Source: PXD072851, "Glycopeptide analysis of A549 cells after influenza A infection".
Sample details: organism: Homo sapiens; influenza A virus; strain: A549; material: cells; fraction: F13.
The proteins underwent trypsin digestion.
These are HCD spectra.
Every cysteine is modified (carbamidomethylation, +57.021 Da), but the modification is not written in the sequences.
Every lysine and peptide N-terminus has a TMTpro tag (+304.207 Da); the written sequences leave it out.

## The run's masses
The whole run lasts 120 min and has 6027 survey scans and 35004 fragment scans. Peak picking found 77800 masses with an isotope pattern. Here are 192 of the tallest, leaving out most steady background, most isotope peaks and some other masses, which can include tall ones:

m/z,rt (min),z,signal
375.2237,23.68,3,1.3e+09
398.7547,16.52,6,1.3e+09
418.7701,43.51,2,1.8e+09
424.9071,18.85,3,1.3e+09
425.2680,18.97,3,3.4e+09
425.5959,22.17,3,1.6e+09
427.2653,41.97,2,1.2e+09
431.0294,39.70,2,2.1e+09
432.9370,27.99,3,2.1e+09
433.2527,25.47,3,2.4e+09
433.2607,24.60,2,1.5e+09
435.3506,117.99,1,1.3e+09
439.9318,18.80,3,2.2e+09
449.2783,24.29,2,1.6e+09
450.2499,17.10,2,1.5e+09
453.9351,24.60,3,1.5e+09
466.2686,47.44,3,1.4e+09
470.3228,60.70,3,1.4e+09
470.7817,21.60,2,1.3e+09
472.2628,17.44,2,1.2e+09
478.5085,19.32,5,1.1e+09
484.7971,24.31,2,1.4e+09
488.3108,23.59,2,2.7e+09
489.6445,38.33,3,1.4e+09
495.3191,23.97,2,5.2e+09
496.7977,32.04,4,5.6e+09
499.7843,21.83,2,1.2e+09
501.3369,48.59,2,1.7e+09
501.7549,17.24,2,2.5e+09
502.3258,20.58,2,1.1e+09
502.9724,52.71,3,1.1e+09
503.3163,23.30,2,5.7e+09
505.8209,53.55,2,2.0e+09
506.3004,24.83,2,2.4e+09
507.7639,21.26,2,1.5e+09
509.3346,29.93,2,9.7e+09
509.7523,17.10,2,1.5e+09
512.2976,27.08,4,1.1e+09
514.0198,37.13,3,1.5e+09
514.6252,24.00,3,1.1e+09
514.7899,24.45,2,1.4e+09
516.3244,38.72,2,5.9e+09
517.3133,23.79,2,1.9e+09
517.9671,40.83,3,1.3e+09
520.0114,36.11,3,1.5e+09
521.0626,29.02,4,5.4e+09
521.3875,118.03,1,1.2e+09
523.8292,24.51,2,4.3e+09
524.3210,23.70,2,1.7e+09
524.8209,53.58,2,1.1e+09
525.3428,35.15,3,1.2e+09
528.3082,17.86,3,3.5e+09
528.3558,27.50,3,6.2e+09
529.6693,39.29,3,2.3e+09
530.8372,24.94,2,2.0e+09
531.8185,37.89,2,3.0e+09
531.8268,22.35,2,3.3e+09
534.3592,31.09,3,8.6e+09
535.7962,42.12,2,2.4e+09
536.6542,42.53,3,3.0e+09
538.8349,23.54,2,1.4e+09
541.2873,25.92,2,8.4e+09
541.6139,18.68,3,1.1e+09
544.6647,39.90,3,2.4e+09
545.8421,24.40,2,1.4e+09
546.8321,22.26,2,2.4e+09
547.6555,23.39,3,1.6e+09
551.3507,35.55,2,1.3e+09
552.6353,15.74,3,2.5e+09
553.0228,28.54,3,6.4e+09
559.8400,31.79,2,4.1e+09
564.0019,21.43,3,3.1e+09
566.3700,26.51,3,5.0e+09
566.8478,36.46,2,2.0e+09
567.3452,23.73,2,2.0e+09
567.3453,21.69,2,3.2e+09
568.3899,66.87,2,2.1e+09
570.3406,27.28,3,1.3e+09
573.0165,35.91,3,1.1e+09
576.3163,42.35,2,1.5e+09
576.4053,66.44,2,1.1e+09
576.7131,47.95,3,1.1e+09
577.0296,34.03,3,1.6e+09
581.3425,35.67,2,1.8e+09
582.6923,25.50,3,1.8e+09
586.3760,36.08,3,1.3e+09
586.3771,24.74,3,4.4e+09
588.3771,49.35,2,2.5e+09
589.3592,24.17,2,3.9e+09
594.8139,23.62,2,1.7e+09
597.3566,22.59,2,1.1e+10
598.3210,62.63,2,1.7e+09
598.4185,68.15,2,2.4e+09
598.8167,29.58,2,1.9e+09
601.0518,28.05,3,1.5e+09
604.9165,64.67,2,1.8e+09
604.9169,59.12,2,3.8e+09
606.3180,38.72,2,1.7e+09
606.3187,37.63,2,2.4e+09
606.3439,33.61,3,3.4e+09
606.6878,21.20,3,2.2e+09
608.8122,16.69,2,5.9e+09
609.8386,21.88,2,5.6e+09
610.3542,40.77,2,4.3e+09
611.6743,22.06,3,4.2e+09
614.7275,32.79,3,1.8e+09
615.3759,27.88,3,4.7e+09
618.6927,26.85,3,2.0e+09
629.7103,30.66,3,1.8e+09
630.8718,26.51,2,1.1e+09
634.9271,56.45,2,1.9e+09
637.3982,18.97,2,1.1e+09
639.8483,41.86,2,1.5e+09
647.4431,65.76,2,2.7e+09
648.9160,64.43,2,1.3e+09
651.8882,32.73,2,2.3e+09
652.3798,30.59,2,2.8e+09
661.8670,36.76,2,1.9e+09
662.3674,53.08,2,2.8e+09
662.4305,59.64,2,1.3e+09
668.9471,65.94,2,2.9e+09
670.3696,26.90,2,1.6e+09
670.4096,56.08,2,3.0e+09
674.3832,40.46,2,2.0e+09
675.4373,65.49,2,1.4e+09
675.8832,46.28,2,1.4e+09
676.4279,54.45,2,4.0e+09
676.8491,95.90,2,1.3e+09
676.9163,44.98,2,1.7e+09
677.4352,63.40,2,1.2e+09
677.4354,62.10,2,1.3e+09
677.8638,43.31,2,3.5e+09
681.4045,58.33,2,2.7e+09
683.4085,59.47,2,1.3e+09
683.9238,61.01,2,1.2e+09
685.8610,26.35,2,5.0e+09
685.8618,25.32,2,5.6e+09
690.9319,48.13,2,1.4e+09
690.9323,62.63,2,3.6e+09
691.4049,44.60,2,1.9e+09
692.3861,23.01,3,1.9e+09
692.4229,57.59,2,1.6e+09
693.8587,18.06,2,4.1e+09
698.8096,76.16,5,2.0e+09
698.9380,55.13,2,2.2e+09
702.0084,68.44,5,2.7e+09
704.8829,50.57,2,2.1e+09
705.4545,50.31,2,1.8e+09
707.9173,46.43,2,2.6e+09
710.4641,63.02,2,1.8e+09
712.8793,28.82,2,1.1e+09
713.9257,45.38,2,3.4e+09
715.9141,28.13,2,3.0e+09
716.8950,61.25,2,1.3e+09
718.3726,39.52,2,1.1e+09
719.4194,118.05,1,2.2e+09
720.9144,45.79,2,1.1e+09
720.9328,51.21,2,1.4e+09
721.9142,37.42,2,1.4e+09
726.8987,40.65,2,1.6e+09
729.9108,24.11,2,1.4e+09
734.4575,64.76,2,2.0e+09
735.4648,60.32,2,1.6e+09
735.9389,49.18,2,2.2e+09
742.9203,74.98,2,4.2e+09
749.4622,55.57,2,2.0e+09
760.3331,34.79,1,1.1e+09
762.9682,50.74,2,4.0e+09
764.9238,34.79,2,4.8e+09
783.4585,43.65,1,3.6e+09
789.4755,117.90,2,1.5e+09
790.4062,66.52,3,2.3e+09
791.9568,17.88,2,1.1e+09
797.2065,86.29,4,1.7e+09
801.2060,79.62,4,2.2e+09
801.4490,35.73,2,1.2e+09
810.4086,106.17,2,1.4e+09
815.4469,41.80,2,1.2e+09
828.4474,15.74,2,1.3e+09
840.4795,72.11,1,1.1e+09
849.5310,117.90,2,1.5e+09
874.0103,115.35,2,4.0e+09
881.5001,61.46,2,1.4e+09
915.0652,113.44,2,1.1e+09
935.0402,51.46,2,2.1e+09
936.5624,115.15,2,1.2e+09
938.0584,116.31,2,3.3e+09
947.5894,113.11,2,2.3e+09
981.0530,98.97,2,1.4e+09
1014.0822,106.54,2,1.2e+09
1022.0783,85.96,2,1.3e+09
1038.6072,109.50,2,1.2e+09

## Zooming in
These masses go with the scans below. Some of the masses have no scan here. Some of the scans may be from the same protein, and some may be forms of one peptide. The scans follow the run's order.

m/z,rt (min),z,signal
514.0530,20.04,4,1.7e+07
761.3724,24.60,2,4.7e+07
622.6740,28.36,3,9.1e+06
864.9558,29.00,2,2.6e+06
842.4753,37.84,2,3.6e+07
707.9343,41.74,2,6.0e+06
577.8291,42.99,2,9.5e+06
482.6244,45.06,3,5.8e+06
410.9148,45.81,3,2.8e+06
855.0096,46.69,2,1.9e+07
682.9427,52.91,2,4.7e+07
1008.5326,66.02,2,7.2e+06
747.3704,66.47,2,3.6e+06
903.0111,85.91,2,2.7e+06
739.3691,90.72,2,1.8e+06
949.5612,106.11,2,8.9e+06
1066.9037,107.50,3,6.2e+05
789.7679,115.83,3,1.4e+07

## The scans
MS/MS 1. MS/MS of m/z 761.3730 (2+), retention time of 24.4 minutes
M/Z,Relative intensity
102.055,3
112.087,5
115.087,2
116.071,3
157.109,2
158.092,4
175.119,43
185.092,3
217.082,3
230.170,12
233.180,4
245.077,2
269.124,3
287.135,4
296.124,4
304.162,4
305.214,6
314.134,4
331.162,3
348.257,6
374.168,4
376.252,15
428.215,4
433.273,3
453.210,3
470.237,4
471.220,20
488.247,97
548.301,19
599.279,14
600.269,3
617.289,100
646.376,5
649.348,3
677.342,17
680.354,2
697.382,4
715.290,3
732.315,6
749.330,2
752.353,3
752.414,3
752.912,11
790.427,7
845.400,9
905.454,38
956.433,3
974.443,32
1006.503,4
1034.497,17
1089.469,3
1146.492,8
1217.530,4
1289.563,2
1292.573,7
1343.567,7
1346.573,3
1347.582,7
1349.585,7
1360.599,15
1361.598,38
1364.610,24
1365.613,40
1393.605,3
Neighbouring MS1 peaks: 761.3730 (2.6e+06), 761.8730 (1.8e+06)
Possible peptides: {"AGDEIDEPSER": "very strong, 99%"}
Source protein: Zinc finger protein 512 (ZNF512, Q96ME7)
Peaks accounted for:
| m/z | ion |
|---|---|
| 102.055 | immonium E |
| 112.087 | immonium R-NH3 |
| 157.109 | y1-H2O |
| 158.092 | y1-NH3 |
| 175.119 | y1 |
| 185.092 | int. PS |
| 217.082 | int. SE |
| 245.077 | int. DE |
| 287.135 | y2-NH3 |
| 296.124 | int. EPS-H2O |
| 304.162 | y2 |
| 305.214 | tag ion |
| 314.134 | int. EPS |
| 348.257 | a1 |
| 374.168 | y3-NH3 |
| 376.252 | b1 |
| 433.273 | b2 |
| 470.237 | y4-H2O |
| 471.220 | y4-NH3 |
| 488.247 | y4 |
| 548.301 | b3 |
| 599.279 | y5-H2O |
| 600.269 | y5-NH3 |
| 617.289 | y5 |
| 649.348 | a4 |
| 677.342 | b4 |
| 715.290 | y6-NH3 |
| 732.315 | y6 |
| 790.427 | b5 |
| 845.400 | y7 |
| 905.454 | b6 |
| 956.433 | y8-H2O |
| 974.443 | y8 |
| 1006.503 | a7 |
| 1034.497 | b7 |
| 1089.469 | y9 |
| 1146.492 | y10 |

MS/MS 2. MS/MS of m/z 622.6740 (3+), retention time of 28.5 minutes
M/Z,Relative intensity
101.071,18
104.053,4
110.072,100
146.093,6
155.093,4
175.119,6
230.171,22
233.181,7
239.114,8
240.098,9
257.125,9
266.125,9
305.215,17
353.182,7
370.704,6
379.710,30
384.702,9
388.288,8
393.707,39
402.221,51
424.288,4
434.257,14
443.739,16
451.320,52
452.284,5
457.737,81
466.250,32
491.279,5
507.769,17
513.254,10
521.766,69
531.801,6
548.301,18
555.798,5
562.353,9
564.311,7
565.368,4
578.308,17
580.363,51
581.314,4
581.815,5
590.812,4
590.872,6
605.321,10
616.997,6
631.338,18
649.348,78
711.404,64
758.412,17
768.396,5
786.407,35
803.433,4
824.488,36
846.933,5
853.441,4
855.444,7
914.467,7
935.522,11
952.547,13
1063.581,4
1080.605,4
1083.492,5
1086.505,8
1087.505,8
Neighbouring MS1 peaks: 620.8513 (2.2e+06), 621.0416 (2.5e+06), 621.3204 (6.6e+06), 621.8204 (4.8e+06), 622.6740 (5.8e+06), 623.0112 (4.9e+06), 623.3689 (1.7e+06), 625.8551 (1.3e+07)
Possible peptides: {"EGGTHQQLMEK": "very strong, 99%"}
Source protein: Antigen peptide transporter 1 (TAP1, Q03518)
Peaks accounted for:
| m/z | ion |
|---|---|
| 101.071 | immonium Q |
| 104.053 | immonium M |
| 110.072 | immonium H |
| 239.114 | int. TH |
| 257.125 | int. QQ |
| 266.125 | int. HQ |
| 305.215 | tag ion |
| 384.702 | b5-H2O++ |
| 393.707 | b5++ |
| 434.257 | b1 |
| 451.320 | y1 |
| 457.737 | b6++ |
| 491.279 | b2 |
| 513.254 | b7-NH3++ |
| 521.766 | b7++ |
| 531.801 | y6-H2O++ |
| 548.301 | b3 |
| 562.353 | y2-H2O |
| 578.308 | b8++ |
| 580.363 | y2 |
| 616.997 | prec-NH3+++ |
| 631.338 | b4-H2O |
| 649.348 | b4 |
| 711.404 | y3 |
| 758.412 | a5 |
| 768.396 | b5-H2O |
| 786.407 | b5 |
| 824.488 | y4 |
| 914.467 | b6 |
| 935.522 | y5-NH3 |
| 952.547 | y5 |
| 1063.581 | y6-NH3 |
| 1080.605 | y6 |

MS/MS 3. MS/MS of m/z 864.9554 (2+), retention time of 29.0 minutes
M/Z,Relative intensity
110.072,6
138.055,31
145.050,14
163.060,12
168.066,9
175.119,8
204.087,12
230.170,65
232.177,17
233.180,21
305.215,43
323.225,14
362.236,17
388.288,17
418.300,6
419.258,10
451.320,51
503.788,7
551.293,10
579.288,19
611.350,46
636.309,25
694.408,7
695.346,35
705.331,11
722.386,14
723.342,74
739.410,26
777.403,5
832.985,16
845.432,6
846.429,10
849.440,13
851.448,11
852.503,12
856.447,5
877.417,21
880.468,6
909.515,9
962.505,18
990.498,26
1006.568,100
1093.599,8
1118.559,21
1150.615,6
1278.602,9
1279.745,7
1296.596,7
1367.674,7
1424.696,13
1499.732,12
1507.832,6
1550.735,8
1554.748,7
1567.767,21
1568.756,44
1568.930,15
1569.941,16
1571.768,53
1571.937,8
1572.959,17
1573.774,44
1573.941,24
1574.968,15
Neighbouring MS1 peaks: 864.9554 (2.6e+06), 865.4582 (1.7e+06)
Possible peptides: {"GGCGSPGLQCK": "very strong, 99%"}
Source protein: Inactive tyrosine-protein kinase PRAG1 (PRAG1, Q86YV5)
Peaks accounted for:
| m/z | ion |
|---|---|
| 305.215 | tag ion |
| 362.236 | b1 |
| 419.258 | b2 |
| 451.320 | y1 |
| 503.788 | y6++ |
| 551.293 | a3 |
| 579.288 | b3 |
| 611.350 | y2 |
| 636.309 | b4 |
| 695.346 | a5 |
| 705.331 | b5-H2O |
| 722.386 | y3-NH3 |
| 723.342 | b5 |
| 739.410 | y3 |
| 856.447 | prec-NH3++ |
| 877.417 | b7 |
| 909.515 | y5 |
| 962.505 | a8 |
| 990.498 | b8 |
| 1006.568 | y6 |
| 1093.599 | y7 |
| 1118.559 | b9 |
| 1150.615 | y8 |
| 1367.674 | y10 |

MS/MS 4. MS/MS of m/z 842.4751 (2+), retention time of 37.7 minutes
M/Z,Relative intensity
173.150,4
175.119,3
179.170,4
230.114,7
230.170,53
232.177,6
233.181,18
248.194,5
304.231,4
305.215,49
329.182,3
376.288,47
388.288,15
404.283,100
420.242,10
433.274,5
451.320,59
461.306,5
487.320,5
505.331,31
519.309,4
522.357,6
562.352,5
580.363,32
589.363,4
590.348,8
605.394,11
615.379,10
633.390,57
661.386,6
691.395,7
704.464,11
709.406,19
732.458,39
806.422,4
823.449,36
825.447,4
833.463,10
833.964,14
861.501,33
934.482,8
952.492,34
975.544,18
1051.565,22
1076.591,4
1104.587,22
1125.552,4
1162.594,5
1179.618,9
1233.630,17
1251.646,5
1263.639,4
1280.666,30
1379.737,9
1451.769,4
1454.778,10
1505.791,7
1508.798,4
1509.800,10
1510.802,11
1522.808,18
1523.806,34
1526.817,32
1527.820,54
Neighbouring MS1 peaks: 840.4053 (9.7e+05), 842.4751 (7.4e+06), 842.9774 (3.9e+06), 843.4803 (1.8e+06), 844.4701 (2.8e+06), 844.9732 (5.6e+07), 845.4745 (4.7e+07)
Possible peptides: {"VTQVENEEK": "very strong, 99%"}
Source protein: Nuclear envelope integral membrane protein 1 (NEMP1, O14524)
Peaks accounted for:
| m/z | ion |
|---|---|
| 230.114 | int. TQ |
| 305.215 | tag ion |
| 329.182 | int. TQV |
| 376.288 | a1 |
| 404.283 | b1 |
| 451.320 | y1 |
| 487.320 | b2-H2O |
| 505.331 | b2 |
| 562.352 | y2-H2O |
| 580.363 | y2 |
| 605.394 | a3 |
| 615.379 | b3-H2O |
| 633.390 | b3 |
| 691.395 | y3-H2O |
| 704.464 | a4 |
| 709.406 | y3 |
| 732.458 | b4 |
| 806.422 | y4-NH3 |
| 823.449 | y4 |
| 833.463 | prec-H2O++ |
| 833.964 | prec-NH3++ |
| 861.501 | b5 |
| 934.482 | y5-H2O |
| 952.492 | y5 |
| 975.544 | b6 |
| 1051.565 | y6 |
| 1076.591 | a7 |
| 1104.587 | b7 |
| 1162.594 | y7-NH3 |
| 1179.618 | y7 |
| 1233.630 | b8 |
| 1263.639 | y8-NH3 |
| 1280.666 | y8 |

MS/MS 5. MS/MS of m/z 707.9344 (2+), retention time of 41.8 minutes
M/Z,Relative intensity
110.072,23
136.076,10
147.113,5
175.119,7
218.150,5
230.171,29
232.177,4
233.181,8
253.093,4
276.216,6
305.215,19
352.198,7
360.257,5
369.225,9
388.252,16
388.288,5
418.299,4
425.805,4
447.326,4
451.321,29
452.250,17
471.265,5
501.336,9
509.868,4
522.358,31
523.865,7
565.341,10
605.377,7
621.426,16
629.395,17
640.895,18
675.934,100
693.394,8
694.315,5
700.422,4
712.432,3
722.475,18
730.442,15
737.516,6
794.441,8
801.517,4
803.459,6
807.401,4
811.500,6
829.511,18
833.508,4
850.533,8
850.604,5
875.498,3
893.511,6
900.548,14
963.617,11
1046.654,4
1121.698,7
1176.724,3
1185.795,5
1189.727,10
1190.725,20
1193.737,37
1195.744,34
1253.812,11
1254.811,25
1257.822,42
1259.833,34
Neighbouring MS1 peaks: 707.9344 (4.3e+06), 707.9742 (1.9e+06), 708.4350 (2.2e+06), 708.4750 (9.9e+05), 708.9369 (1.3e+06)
Possible peptides: {"M[+15.9949]LQTVAK": "very strong, 99%"}
Source protein: Inhibitor of Bruton tyrosine kinase (IBTK, Q9P2D0) (or a close relative)
Peaks accounted for:
| m/z | ion |
|---|---|
| 305.215 | tag ion |
| 451.321 | y1 |
| 452.250 | b1 |
| 501.336 | b2-CH4SO |
| 522.358 | y2 |
| 621.426 | y3 |
| 629.395 | b3-CH4SO |
| 675.934 | prec-CH4SO++ |
| 693.394 | b3 |
| 722.475 | y4 |
| 730.442 | b4-CH4SO |
| 794.441 | b4 |
| 829.511 | b5-CH4SO |
| 833.508 | y5-NH3 |
| 850.533 | y5 |
| 875.498 | b5-H2O |
| 893.511 | b5 |
| 900.548 | b6-CH4SO |
| 963.617 | y6 |

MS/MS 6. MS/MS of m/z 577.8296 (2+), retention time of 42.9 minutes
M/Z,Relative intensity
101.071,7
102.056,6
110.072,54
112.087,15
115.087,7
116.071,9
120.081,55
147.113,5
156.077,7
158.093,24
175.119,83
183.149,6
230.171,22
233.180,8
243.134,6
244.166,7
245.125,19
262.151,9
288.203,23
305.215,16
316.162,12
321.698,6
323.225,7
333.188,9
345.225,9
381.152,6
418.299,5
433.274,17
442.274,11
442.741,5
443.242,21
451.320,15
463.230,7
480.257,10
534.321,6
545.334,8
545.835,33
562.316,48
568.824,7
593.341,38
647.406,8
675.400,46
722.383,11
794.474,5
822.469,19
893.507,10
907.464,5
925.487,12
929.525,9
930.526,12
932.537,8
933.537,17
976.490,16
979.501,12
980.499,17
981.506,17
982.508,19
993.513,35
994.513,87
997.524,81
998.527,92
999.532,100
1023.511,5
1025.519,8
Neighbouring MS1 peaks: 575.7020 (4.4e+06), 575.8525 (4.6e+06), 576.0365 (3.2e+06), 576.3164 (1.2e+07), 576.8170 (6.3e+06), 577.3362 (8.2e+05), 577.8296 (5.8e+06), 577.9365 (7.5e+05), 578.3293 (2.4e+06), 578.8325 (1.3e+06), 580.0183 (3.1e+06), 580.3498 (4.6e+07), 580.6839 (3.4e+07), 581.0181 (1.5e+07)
Possible peptides: {"QELFASR": "very strong, 99%"}
Source protein: Msx2-interacting protein (SPEN, Q96T58)
Peaks accounted for:
| m/z | ion |
|---|---|
| 101.071 | immonium Q |
| 102.056 | immonium E |
| 112.087 | immonium R-NH3 |
| 120.081 | immonium F |
| 158.093 | y1-NH3 |
| 175.119 | y1 |
| 245.125 | y2-NH3 |
| 262.151 | y2 |
| 305.215 | tag ion |
| 316.162 | y3-NH3 |
| 333.188 | y3 |
| 433.274 | b1 |
| 463.230 | y4-NH3 |
| 480.257 | y4 |
| 534.321 | a2 |
| 562.316 | b2 |
| 568.824 | prec-H2O++ |
| 593.341 | y5 |
| 647.406 | a3 |
| 675.400 | b3 |
| 722.383 | y6 |
| 794.474 | a4 |
| 822.469 | b4 |
| 893.507 | b5 |

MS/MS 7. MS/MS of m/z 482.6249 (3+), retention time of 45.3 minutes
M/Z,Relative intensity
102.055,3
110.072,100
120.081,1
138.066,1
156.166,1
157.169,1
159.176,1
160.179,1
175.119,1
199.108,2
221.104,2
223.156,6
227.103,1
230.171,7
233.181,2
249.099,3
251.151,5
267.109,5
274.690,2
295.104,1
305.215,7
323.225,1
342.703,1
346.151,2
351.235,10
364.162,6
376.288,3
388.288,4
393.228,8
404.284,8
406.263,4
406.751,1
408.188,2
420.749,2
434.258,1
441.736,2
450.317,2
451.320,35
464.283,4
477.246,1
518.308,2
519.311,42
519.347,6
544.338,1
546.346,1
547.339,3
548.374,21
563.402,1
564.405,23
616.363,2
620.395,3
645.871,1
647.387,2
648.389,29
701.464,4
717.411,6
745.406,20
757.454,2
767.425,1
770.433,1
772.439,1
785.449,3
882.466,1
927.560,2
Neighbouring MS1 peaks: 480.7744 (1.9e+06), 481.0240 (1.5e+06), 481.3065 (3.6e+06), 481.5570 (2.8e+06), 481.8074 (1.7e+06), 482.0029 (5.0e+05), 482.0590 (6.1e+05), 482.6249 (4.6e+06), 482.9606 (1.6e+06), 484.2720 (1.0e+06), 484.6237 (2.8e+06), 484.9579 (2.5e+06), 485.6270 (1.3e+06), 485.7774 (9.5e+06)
Possible peptides: {"VDPEHLK": "very strong, 99%"}
Source protein: Inhibitor of Bruton tyrosine kinase (IBTK, Q9P2D0)
Peaks accounted for:
| m/z | ion |
|---|---|
| 102.055 | immonium E |
| 110.072 | immonium H |
| 199.108 | int. PE-CO |
| 223.156 | int. HL-CO |
| 227.103 | int. PE |
| 249.099 | int. EH-H2O |
| 251.151 | int. HL |
| 267.109 | int. EH |
| 305.215 | tag ion |
| 346.151 | int. PEH-H2O |
| 351.235 | y3++ |
| 364.162 | int. PEH |
| 376.288 | a1 |
| 404.284 | b1 |
| 406.751 | y4-H2O++ |
| 441.736 | b5++ |
| 451.320 | y1 |
| 464.283 | y5++ |
| 477.246 | int. PEHL |
| 519.311 | b2 |
| 564.405 | y2 |
| 616.363 | b3 |
| 701.464 | y3 |
| 717.411 | a4 |
| 745.406 | b4 |
| 882.466 | b5 |
| 927.560 | y5 |

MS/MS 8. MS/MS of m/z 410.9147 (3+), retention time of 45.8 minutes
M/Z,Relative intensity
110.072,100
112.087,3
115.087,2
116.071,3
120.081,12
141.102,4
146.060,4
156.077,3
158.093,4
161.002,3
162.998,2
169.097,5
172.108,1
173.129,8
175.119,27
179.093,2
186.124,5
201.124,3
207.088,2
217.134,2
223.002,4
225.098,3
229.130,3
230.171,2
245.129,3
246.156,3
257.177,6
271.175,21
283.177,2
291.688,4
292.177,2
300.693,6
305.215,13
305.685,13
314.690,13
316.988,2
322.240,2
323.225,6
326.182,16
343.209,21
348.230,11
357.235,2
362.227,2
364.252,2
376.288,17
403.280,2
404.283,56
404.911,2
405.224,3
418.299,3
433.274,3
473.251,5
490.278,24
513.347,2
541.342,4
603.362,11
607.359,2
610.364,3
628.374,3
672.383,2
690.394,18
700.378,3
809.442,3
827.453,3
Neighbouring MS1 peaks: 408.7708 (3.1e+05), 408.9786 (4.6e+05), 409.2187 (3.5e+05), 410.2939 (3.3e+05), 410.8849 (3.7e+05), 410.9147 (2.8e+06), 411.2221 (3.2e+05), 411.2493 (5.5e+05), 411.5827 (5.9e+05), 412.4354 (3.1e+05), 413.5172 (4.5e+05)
Possible peptides: {"VHSIFPAR": "very strong, 99%"}
Source protein: Plexin-B1 (PLXNB1, O43157)
Peaks accounted for:
| m/z | ion |
|---|---|
| 110.072 | immonium H |
| 112.087 | immonium R-NH3 |
| 120.081 | immonium F |
| 141.102 | int. PA-CO |
| 158.093 | y1-NH3 |
| 169.097 | int. PA |
| 172.108 | y3++ |
| 173.129 | int. SI-CO |
| 175.119 | y1 |
| 201.124 | int. SI |
| 207.088 | int. HS-H2O |
| 217.134 | int. FP-CO |
| 225.098 | int. HS |
| 229.130 | y2-NH3 |
| 245.129 | int. FP |
| 246.156 | y2 |
| 271.175 | b2++ |
| 305.215 | tag ion |
| 305.685 | b3-H2O++ |
| 314.690 | b3++ |
| 326.182 | y3-NH3 |
| 343.209 | y3 |
| 362.227 | b4-H2O++ |
| 376.288 | a1 |
| 404.283 | b1 |
| 404.911 | prec-H2O+++ |
| 405.224 | y7-H2O++ |
| 473.251 | y4-NH3 |
| 490.278 | y4 |
| 513.347 | a2 |
| 541.342 | b2 |
| 603.362 | y5 |
| 610.364 | b3-H2O |
| 628.374 | b3 |
| 672.383 | y6-H2O |
| 690.394 | y6 |
| 809.442 | y7-H2O |
| 827.453 | y7 |

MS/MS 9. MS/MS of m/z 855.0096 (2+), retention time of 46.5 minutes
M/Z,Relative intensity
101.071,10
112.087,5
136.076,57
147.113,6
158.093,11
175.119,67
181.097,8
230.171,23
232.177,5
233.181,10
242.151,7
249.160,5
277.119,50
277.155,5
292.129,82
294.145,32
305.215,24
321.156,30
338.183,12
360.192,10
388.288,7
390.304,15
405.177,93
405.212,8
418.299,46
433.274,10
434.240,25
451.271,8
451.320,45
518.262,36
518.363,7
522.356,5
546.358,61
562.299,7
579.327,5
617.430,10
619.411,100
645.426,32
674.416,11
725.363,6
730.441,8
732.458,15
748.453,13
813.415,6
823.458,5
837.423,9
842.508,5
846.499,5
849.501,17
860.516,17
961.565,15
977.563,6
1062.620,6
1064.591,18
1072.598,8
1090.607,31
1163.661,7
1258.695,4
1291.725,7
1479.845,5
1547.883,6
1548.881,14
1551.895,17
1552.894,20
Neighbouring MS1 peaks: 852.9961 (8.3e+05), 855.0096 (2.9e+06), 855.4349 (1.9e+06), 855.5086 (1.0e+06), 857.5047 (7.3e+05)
Possible peptides: {"LQVSQTEPAK": "very strong, 99%"}
Source protein: Msx2-interacting protein (SPEN, Q96T58)
Peaks accounted for:
| m/z | ion |
|---|---|
| 101.071 | immonium Q |
| 305.215 | tag ion |
| 390.304 | a1 |
| 418.299 | b1 |
| 451.320 | y1 |
| 518.363 | a2 |
| 522.356 | y2 |
| 546.358 | b2 |
| 617.430 | a3 |
| 619.411 | y3 |
| 645.426 | b3 |
| 730.441 | y4-H2O |
| 732.458 | b4 |
| 748.453 | y4 |
| 842.508 | b5-H2O |
| 846.499 | prec-NH3++ |
| 849.501 | y5 |
| 860.516 | b5 |
| 961.565 | b6 |
| 977.563 | y6 |
| 1062.620 | a7 |
| 1064.591 | y7 |
| 1072.598 | b7-H2O |
| 1090.607 | b7 |
| 1163.661 | y8 |
| 1258.695 | b9 |
| 1291.725 | y9 |

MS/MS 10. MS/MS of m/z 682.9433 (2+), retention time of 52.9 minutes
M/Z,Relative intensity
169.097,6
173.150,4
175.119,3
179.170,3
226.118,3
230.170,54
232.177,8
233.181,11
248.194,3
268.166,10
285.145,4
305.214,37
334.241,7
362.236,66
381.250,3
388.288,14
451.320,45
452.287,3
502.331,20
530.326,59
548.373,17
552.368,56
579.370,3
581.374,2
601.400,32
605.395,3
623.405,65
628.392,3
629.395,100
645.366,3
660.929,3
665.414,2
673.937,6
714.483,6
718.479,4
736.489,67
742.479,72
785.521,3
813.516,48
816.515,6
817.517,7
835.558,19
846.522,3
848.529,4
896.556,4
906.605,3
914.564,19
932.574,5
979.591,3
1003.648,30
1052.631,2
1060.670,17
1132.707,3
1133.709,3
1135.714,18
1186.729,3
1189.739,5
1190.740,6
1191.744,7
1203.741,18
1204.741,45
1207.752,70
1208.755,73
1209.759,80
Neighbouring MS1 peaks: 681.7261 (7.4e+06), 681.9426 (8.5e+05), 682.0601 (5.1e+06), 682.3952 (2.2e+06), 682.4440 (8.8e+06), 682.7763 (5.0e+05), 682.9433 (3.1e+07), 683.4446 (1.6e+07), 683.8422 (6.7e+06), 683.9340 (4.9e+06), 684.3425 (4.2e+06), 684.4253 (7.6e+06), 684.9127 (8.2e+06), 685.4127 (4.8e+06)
Possible peptides: {"GPAVLATK": "very strong, 99%"}
Source protein: Unconventional myosin-VI (MYO6, Q9UM54)
Peaks accounted for:
| m/z | ion |
|---|---|
| 169.097 | int. PA |
| 268.166 | int. PAV |
| 305.214 | tag ion |
| 334.241 | a1 |
| 362.236 | b1 |
| 381.250 | int. PAVL |
| 451.320 | y1 |
| 452.287 | int. PAVLA |
| 502.331 | y7++ |
| 530.326 | b3 |
| 552.368 | y2 |
| 601.400 | a4 |
| 605.395 | y3-H2O |
| 623.405 | y3 |
| 629.395 | b4 |
| 673.937 | prec-H2O++ |
| 714.483 | a5 |
| 718.479 | y4-H2O |
| 736.489 | y4 |
| 742.479 | b5 |
| 785.521 | a6 |
| 813.516 | b6 |
| 835.558 | y5 |
| 896.556 | b7-H2O |
| 914.564 | b7 |
| 1003.648 | y7 |

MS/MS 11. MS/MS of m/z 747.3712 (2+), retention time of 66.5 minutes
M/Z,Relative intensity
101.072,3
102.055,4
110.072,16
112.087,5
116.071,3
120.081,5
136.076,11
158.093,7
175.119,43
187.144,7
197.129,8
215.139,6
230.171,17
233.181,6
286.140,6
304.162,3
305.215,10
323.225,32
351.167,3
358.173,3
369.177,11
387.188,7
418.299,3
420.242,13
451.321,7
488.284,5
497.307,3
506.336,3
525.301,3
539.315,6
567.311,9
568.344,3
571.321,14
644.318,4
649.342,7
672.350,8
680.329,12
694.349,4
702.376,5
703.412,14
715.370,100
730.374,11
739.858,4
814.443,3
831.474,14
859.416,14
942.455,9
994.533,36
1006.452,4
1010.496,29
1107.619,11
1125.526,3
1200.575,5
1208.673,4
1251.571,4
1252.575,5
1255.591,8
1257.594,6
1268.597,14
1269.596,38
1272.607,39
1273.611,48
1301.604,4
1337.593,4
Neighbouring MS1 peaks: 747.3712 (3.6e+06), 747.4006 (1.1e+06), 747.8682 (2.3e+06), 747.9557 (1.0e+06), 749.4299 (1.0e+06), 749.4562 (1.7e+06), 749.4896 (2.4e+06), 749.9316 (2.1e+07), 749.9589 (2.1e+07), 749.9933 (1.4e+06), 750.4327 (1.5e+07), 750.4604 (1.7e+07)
Possible peptides: {"DFYEM[+15.9949]LAER": "very strong, 99%"}
Source protein: Msx2-interacting protein (SPEN, Q96T58)
Peaks accounted for:
| m/z | ion |
|---|---|
| 102.055 | immonium E |
| 112.087 | immonium R-NH3 |
| 120.081 | immonium F |
| 136.076 | immonium Y |
| 158.093 | y1-NH3 |
| 175.119 | y1 |
| 304.162 | y2 |
| 305.215 | tag ion |
| 358.173 | y3-NH3 |
| 420.242 | b1 |
| 488.284 | y4 |
| 539.315 | a2 |
| 567.311 | b2 |
| 571.321 | y5-CH4SO |
| 702.376 | a3 |
| 715.370 | prec-CH4SO++ |
| 730.374 | b3 |
| 859.416 | b4 |
| 942.455 | b5-CH4SO |
| 1006.452 | b5 |
| 1010.496 | y8-CH4SO |
| 1301.604 | b8-H2O |

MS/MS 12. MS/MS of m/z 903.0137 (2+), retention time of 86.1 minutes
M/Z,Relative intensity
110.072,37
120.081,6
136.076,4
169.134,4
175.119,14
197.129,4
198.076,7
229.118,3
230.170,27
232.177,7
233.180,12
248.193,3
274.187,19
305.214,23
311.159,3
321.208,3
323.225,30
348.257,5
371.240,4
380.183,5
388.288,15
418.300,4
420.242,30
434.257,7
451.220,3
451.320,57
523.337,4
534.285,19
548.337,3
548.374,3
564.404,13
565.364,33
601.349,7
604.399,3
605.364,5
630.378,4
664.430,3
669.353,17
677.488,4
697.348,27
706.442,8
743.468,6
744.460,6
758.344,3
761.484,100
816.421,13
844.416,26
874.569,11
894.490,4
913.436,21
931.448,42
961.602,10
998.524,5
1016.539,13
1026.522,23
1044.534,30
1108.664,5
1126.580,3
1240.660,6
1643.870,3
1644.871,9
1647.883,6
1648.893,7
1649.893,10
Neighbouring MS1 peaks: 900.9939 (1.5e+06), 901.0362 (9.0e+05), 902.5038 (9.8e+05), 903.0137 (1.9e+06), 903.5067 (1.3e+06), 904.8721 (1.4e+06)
Possible peptides: {"DNYFSLPVNK": "very strong, 99%"}
Source protein: Autophagy-related protein 2 homolog B (ATG2B, Q96BY7)
Peaks accounted for:
| m/z | ion |
|---|---|
| 120.081 | immonium F |
| 136.076 | immonium Y |
| 169.134 | int. PV-CO |
| 197.129 | int. PV |
| 305.214 | tag ion |
| 420.242 | b1 |
| 451.320 | y1 |
| 534.285 | b2 |
| 548.337 | y2-NH3 |
| 565.364 | y2 |
| 664.430 | y3 |
| 669.353 | a3 |
| 697.348 | b3 |
| 744.460 | y4-NH3 |
| 761.484 | y4 |
| 816.421 | a4 |
| 844.416 | b4 |
| 874.569 | y5 |
| 894.490 | prec-NH3++ |
| 913.436 | b5-H2O |
| 931.448 | b5 |
| 961.602 | y6 |
| 1016.539 | a6 |
| 1026.522 | b6-H2O |
| 1044.534 | b6 |
| 1108.664 | y7 |
| 1240.660 | b8 |

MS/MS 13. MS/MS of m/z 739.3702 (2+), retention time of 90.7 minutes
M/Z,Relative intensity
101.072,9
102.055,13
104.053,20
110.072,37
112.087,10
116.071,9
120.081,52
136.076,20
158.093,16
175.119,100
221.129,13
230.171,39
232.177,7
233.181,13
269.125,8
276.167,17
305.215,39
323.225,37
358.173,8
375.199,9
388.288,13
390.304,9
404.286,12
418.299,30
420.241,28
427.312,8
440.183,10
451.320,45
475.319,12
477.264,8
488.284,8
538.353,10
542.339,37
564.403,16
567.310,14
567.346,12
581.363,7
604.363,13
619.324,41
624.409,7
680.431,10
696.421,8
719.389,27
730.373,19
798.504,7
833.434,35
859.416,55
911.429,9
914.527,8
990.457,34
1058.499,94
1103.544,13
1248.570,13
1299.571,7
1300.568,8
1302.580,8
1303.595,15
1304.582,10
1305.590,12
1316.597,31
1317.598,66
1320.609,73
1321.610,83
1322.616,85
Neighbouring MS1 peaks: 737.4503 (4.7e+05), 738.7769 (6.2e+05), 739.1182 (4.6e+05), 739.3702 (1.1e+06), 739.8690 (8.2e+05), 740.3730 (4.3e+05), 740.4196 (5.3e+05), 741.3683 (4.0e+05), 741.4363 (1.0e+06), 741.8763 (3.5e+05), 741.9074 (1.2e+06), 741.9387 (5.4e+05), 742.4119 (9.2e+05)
Relative to scan 11, the neutral mass is about 16.00 Da lighter. The peaks in common include scan 11's b1, b2, b3, b4, y1 and y4. Shifted by that mass: that scan's b5 to 990.457.
Possible peptides: {"DFYEMLAER": "very strong, 99%"}
Source protein: Msx2-interacting protein (SPEN, Q96T58)
Peaks accounted for:
| m/z | ion |
|---|---|
| 102.055 | immonium E |
| 104.053 | immonium M |
| 112.087 | immonium R-NH3 |
| 120.081 | immonium F |
| 136.076 | immonium Y |
| 158.093 | y1-NH3 |
| 175.119 | y1 |
| 305.215 | tag ion |
| 358.173 | y3-NH3 |
| 375.199 | y3 |
| 420.241 | b1 |
| 440.183 | int. FYE |
| 488.284 | y4 |
| 567.310 | b2 |
| 619.324 | y5 |
| 730.373 | b3 |
| 859.416 | b4 |
| 911.429 | y7 |
| 990.457 | b5 |
| 1058.499 | y8 |
| 1103.544 | b6 |

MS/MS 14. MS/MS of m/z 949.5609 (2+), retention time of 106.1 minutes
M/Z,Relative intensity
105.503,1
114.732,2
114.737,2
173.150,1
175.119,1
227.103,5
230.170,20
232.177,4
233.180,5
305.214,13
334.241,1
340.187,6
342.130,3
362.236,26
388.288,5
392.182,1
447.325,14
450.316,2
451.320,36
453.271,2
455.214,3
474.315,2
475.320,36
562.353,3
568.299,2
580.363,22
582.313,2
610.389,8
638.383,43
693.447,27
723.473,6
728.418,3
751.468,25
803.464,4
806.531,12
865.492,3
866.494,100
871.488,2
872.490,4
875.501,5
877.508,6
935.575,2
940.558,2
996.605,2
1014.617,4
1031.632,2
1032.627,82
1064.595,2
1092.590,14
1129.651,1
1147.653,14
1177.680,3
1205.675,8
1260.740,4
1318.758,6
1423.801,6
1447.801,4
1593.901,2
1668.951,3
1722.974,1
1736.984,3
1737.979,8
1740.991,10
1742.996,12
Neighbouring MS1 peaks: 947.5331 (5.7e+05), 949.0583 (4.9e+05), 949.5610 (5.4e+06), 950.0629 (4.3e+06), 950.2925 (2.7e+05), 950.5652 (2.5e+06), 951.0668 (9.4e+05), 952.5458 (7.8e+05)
Possible peptides: {"GIYIDPEILEK": "very strong, 99%"}
Source protein: Centromere protein I (CENPI, Q92674)
Peaks accounted for:
| m/z | ion |
|---|---|
| 227.103 | int. PE |
| 305.214 | tag ion |
| 334.241 | a1 |
| 340.187 | int. PEI |
| 342.130 | int. DPE |
| 362.236 | b1 |
| 392.182 | int. YID |
| 447.325 | a2 |
| 451.320 | y1 |
| 453.271 | int. PEIL |
| 455.214 | int. IDPE |
| 475.320 | b2 |
| 562.353 | y2-H2O |
| 580.363 | y2 |
| 582.313 | int. PEILE |
| 610.389 | a3 |
| 638.383 | b3 |
| 693.447 | y3 |
| 723.473 | a4 |
| 751.468 | b4 |
| 806.531 | y4 |
| 866.494 | b5 |
| 935.575 | y5 |
| 940.558 | prec-H2O++ |
| 1014.617 | y6-H2O |
| 1032.627 | y6 |
| 1064.595 | a7 |
| 1092.590 | b7 |
| 1129.651 | y7-H2O |
| 1147.653 | y7 |
| 1177.680 | a8 |
| 1205.675 | b8 |
| 1260.740 | y8 |
| 1318.758 | b9 |
| 1423.801 | y9 |
| 1447.801 | b10 |

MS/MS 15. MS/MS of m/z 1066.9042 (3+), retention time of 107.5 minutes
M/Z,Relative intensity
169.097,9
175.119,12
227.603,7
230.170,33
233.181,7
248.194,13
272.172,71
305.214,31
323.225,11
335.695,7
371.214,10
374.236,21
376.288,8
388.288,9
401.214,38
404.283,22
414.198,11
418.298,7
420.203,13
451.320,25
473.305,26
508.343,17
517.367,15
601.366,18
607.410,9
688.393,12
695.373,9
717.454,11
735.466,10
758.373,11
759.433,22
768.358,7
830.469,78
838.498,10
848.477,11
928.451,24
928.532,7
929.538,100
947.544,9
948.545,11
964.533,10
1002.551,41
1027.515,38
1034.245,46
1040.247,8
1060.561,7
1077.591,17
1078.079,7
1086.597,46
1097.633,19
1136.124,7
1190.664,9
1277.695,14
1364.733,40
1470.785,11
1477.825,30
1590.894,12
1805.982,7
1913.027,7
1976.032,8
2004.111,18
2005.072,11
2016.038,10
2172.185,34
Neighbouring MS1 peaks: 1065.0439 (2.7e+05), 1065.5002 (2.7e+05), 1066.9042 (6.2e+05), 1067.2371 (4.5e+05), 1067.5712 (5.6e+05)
Possible peptides: {"S[+79.9663]VQSAAVPAPTSQLLSSLEKDEPR": "very strong, 98%"}
Source protein: Msx2-interacting protein (SPEN, Q96T58)
Peaks accounted for:
| m/z | ion |
|---|---|
| 169.097 | int. PA |
| 175.119 | y1 |
| 272.172 | y2 |
| 305.214 | tag ion |
| 401.214 | y3 |
| 414.198 | int. PTSQ |
| 473.305 | b2-H3PO4 |
| 601.366 | b3-H3PO4 |
| 688.393 | b4-H3PO4 |
| 759.433 | b5-H3PO4 |
| 768.358 | b4-H2O |
| 830.469 | b6-H3PO4 |
| 928.451 | b6 |
| 929.538 | b7-H3PO4 |
| 948.545 | y5 |
| 1002.551 | y15++ |
| 1027.515 | b7 |
| 1034.245 | prec-H3PO4+++ |
| 1060.561 | y6-NH3 |
| 1077.591 | y6 |
| 1078.079 | y17-NH3++ |
| 1086.597 | y17++ |
| 1097.633 | b9-H3PO4 |
| 1136.124 | y18++ |
| 1190.664 | y7 |
| 1277.695 | y8 |
| 1364.733 | y9 |
| 1477.825 | y10 |
| 1590.894 | y11 |
| 1805.982 | y13 |
| 2004.111 | y15 |
| 2172.185 | y17 |

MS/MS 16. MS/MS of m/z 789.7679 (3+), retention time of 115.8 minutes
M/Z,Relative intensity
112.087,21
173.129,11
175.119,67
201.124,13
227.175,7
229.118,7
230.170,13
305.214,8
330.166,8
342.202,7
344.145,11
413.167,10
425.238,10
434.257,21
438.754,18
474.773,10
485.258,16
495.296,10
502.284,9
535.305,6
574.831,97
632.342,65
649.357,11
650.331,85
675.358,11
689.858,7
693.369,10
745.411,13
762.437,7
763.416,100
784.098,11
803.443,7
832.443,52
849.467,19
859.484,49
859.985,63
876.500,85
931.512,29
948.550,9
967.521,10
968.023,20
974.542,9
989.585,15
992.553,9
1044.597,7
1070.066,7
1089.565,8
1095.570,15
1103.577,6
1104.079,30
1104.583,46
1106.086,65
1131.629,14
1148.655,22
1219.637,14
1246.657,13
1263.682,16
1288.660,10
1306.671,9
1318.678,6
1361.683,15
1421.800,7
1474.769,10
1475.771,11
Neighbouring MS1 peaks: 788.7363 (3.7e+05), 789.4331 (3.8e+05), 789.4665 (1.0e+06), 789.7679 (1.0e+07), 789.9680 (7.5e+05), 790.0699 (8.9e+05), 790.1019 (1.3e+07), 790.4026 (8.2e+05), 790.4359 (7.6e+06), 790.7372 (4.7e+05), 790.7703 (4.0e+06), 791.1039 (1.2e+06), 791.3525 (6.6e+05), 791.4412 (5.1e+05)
Possible peptides: {"ETDLLLDDSLVSIFGNRR": "very strong, 99%"}
Source protein: Peroxiredoxin-5, mitochondrial (PRDX5, P30044)
Peaks accounted for:
| m/z | ion |
|---|---|
| 112.087 | immonium R-NH3 |
| 173.129 | int. SL-CO |
| 175.119 | y1 |
| 201.124 | int. SL |
| 227.175 | int. LL |
| 229.118 | int. DL |
| 305.214 | tag ion |
| 330.166 | int. TDL |
| 342.202 | int. DLL |
| 344.145 | int. LDD |
| 425.238 | y7++ |
| 434.257 | b1 |
| 474.773 | y8++ |
| 485.258 | y4-NH3 |
| 502.284 | y4 |
| 535.305 | b2 |
| 574.831 | y10++ |
| 632.342 | y11++ |
| 649.357 | y5 |
| 650.331 | b3 |
| 689.858 | y12++ |
| 745.411 | b4-H2O |
| 762.437 | y6 |
| 763.416 | b4 |
| 784.098 | prec-NH3+++ |
| 832.443 | y7-NH3 |
| 849.467 | y7 |
| 859.484 | y15++ |
| 859.985 | y15++ isotope |
| 876.500 | b5 |
| 931.512 | y8-NH3 |
| 967.521 | y17++ |
| 968.023 | y17++ isotope |
| 989.585 | b6 |
| 1044.597 | y9-NH3 |
| 1131.629 | y10-NH3 |
| 1148.655 | y10 |
| 1219.637 | b8 |
| 1246.657 | y11-NH3 |
| 1263.682 | y11 |
| 1288.660 | b9-H2O |
| 1306.671 | b9 |
| 1361.683 | y12-NH3 |
| 1474.769 | y13-NH3 |
| 1475.771 | y13-NH3 isotope |

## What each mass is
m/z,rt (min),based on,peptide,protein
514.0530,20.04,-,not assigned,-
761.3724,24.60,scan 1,AGDEIDEPSER,ZNF512
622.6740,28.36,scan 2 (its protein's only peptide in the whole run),EGGTHQQLMEK,TAP1 (rests on one peptide)
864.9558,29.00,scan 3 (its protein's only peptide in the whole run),GGCGSPGLQCK,PRAG1 (rests on one peptide)
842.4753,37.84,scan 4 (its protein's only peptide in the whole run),VTQVENEEK,NEMP1 (rests on one peptide)
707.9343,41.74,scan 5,M[+15.9949]LQTVAK,IBTK (or a close relative)
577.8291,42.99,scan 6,QELFASR,SPEN
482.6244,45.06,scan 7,VDPEHLK,IBTK
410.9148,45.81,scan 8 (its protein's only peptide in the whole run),VHSIFPAR,PLXNB1 (rests on one peptide)
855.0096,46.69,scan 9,LQVSQTEPAK,SPEN
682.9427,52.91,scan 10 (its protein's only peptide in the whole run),GPAVLATK,MYO6 (rests on one peptide)
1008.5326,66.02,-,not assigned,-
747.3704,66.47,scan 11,DFYEM[+15.9949]LAER,SPEN
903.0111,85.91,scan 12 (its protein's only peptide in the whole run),DNYFSLPVNK,ATG2B (rests on one peptide)
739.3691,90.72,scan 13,DFYEMLAER,SPEN
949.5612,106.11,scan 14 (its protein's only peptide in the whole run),GIYIDPEILEK,CENPI (rests on one peptide)
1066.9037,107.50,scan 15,S[+79.9663]VQSAAVPAPTSQLLSSLEKDEPR,SPEN
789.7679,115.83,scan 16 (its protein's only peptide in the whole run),ETDLLLDDSLVSIFGNRR,PRDX5 (rests on one peptide)

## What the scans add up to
- Scans 5 and 7: 2 peptides of Inhibitor of Bruton tyrosine kinase (IBTK, Q9P2D0). These scans cover residues 393-399 and 719-725 of its 1353 residues. 1 of the peptides could also come from a close relative.
- Scans 6, 9, 11, 13 and 15: 4 peptides of Msx2-interacting protein (SPEN, Q96T58). These scans cover residues 309-332, 608-616, 917-926 and 1523-1529 of its 3664 residues.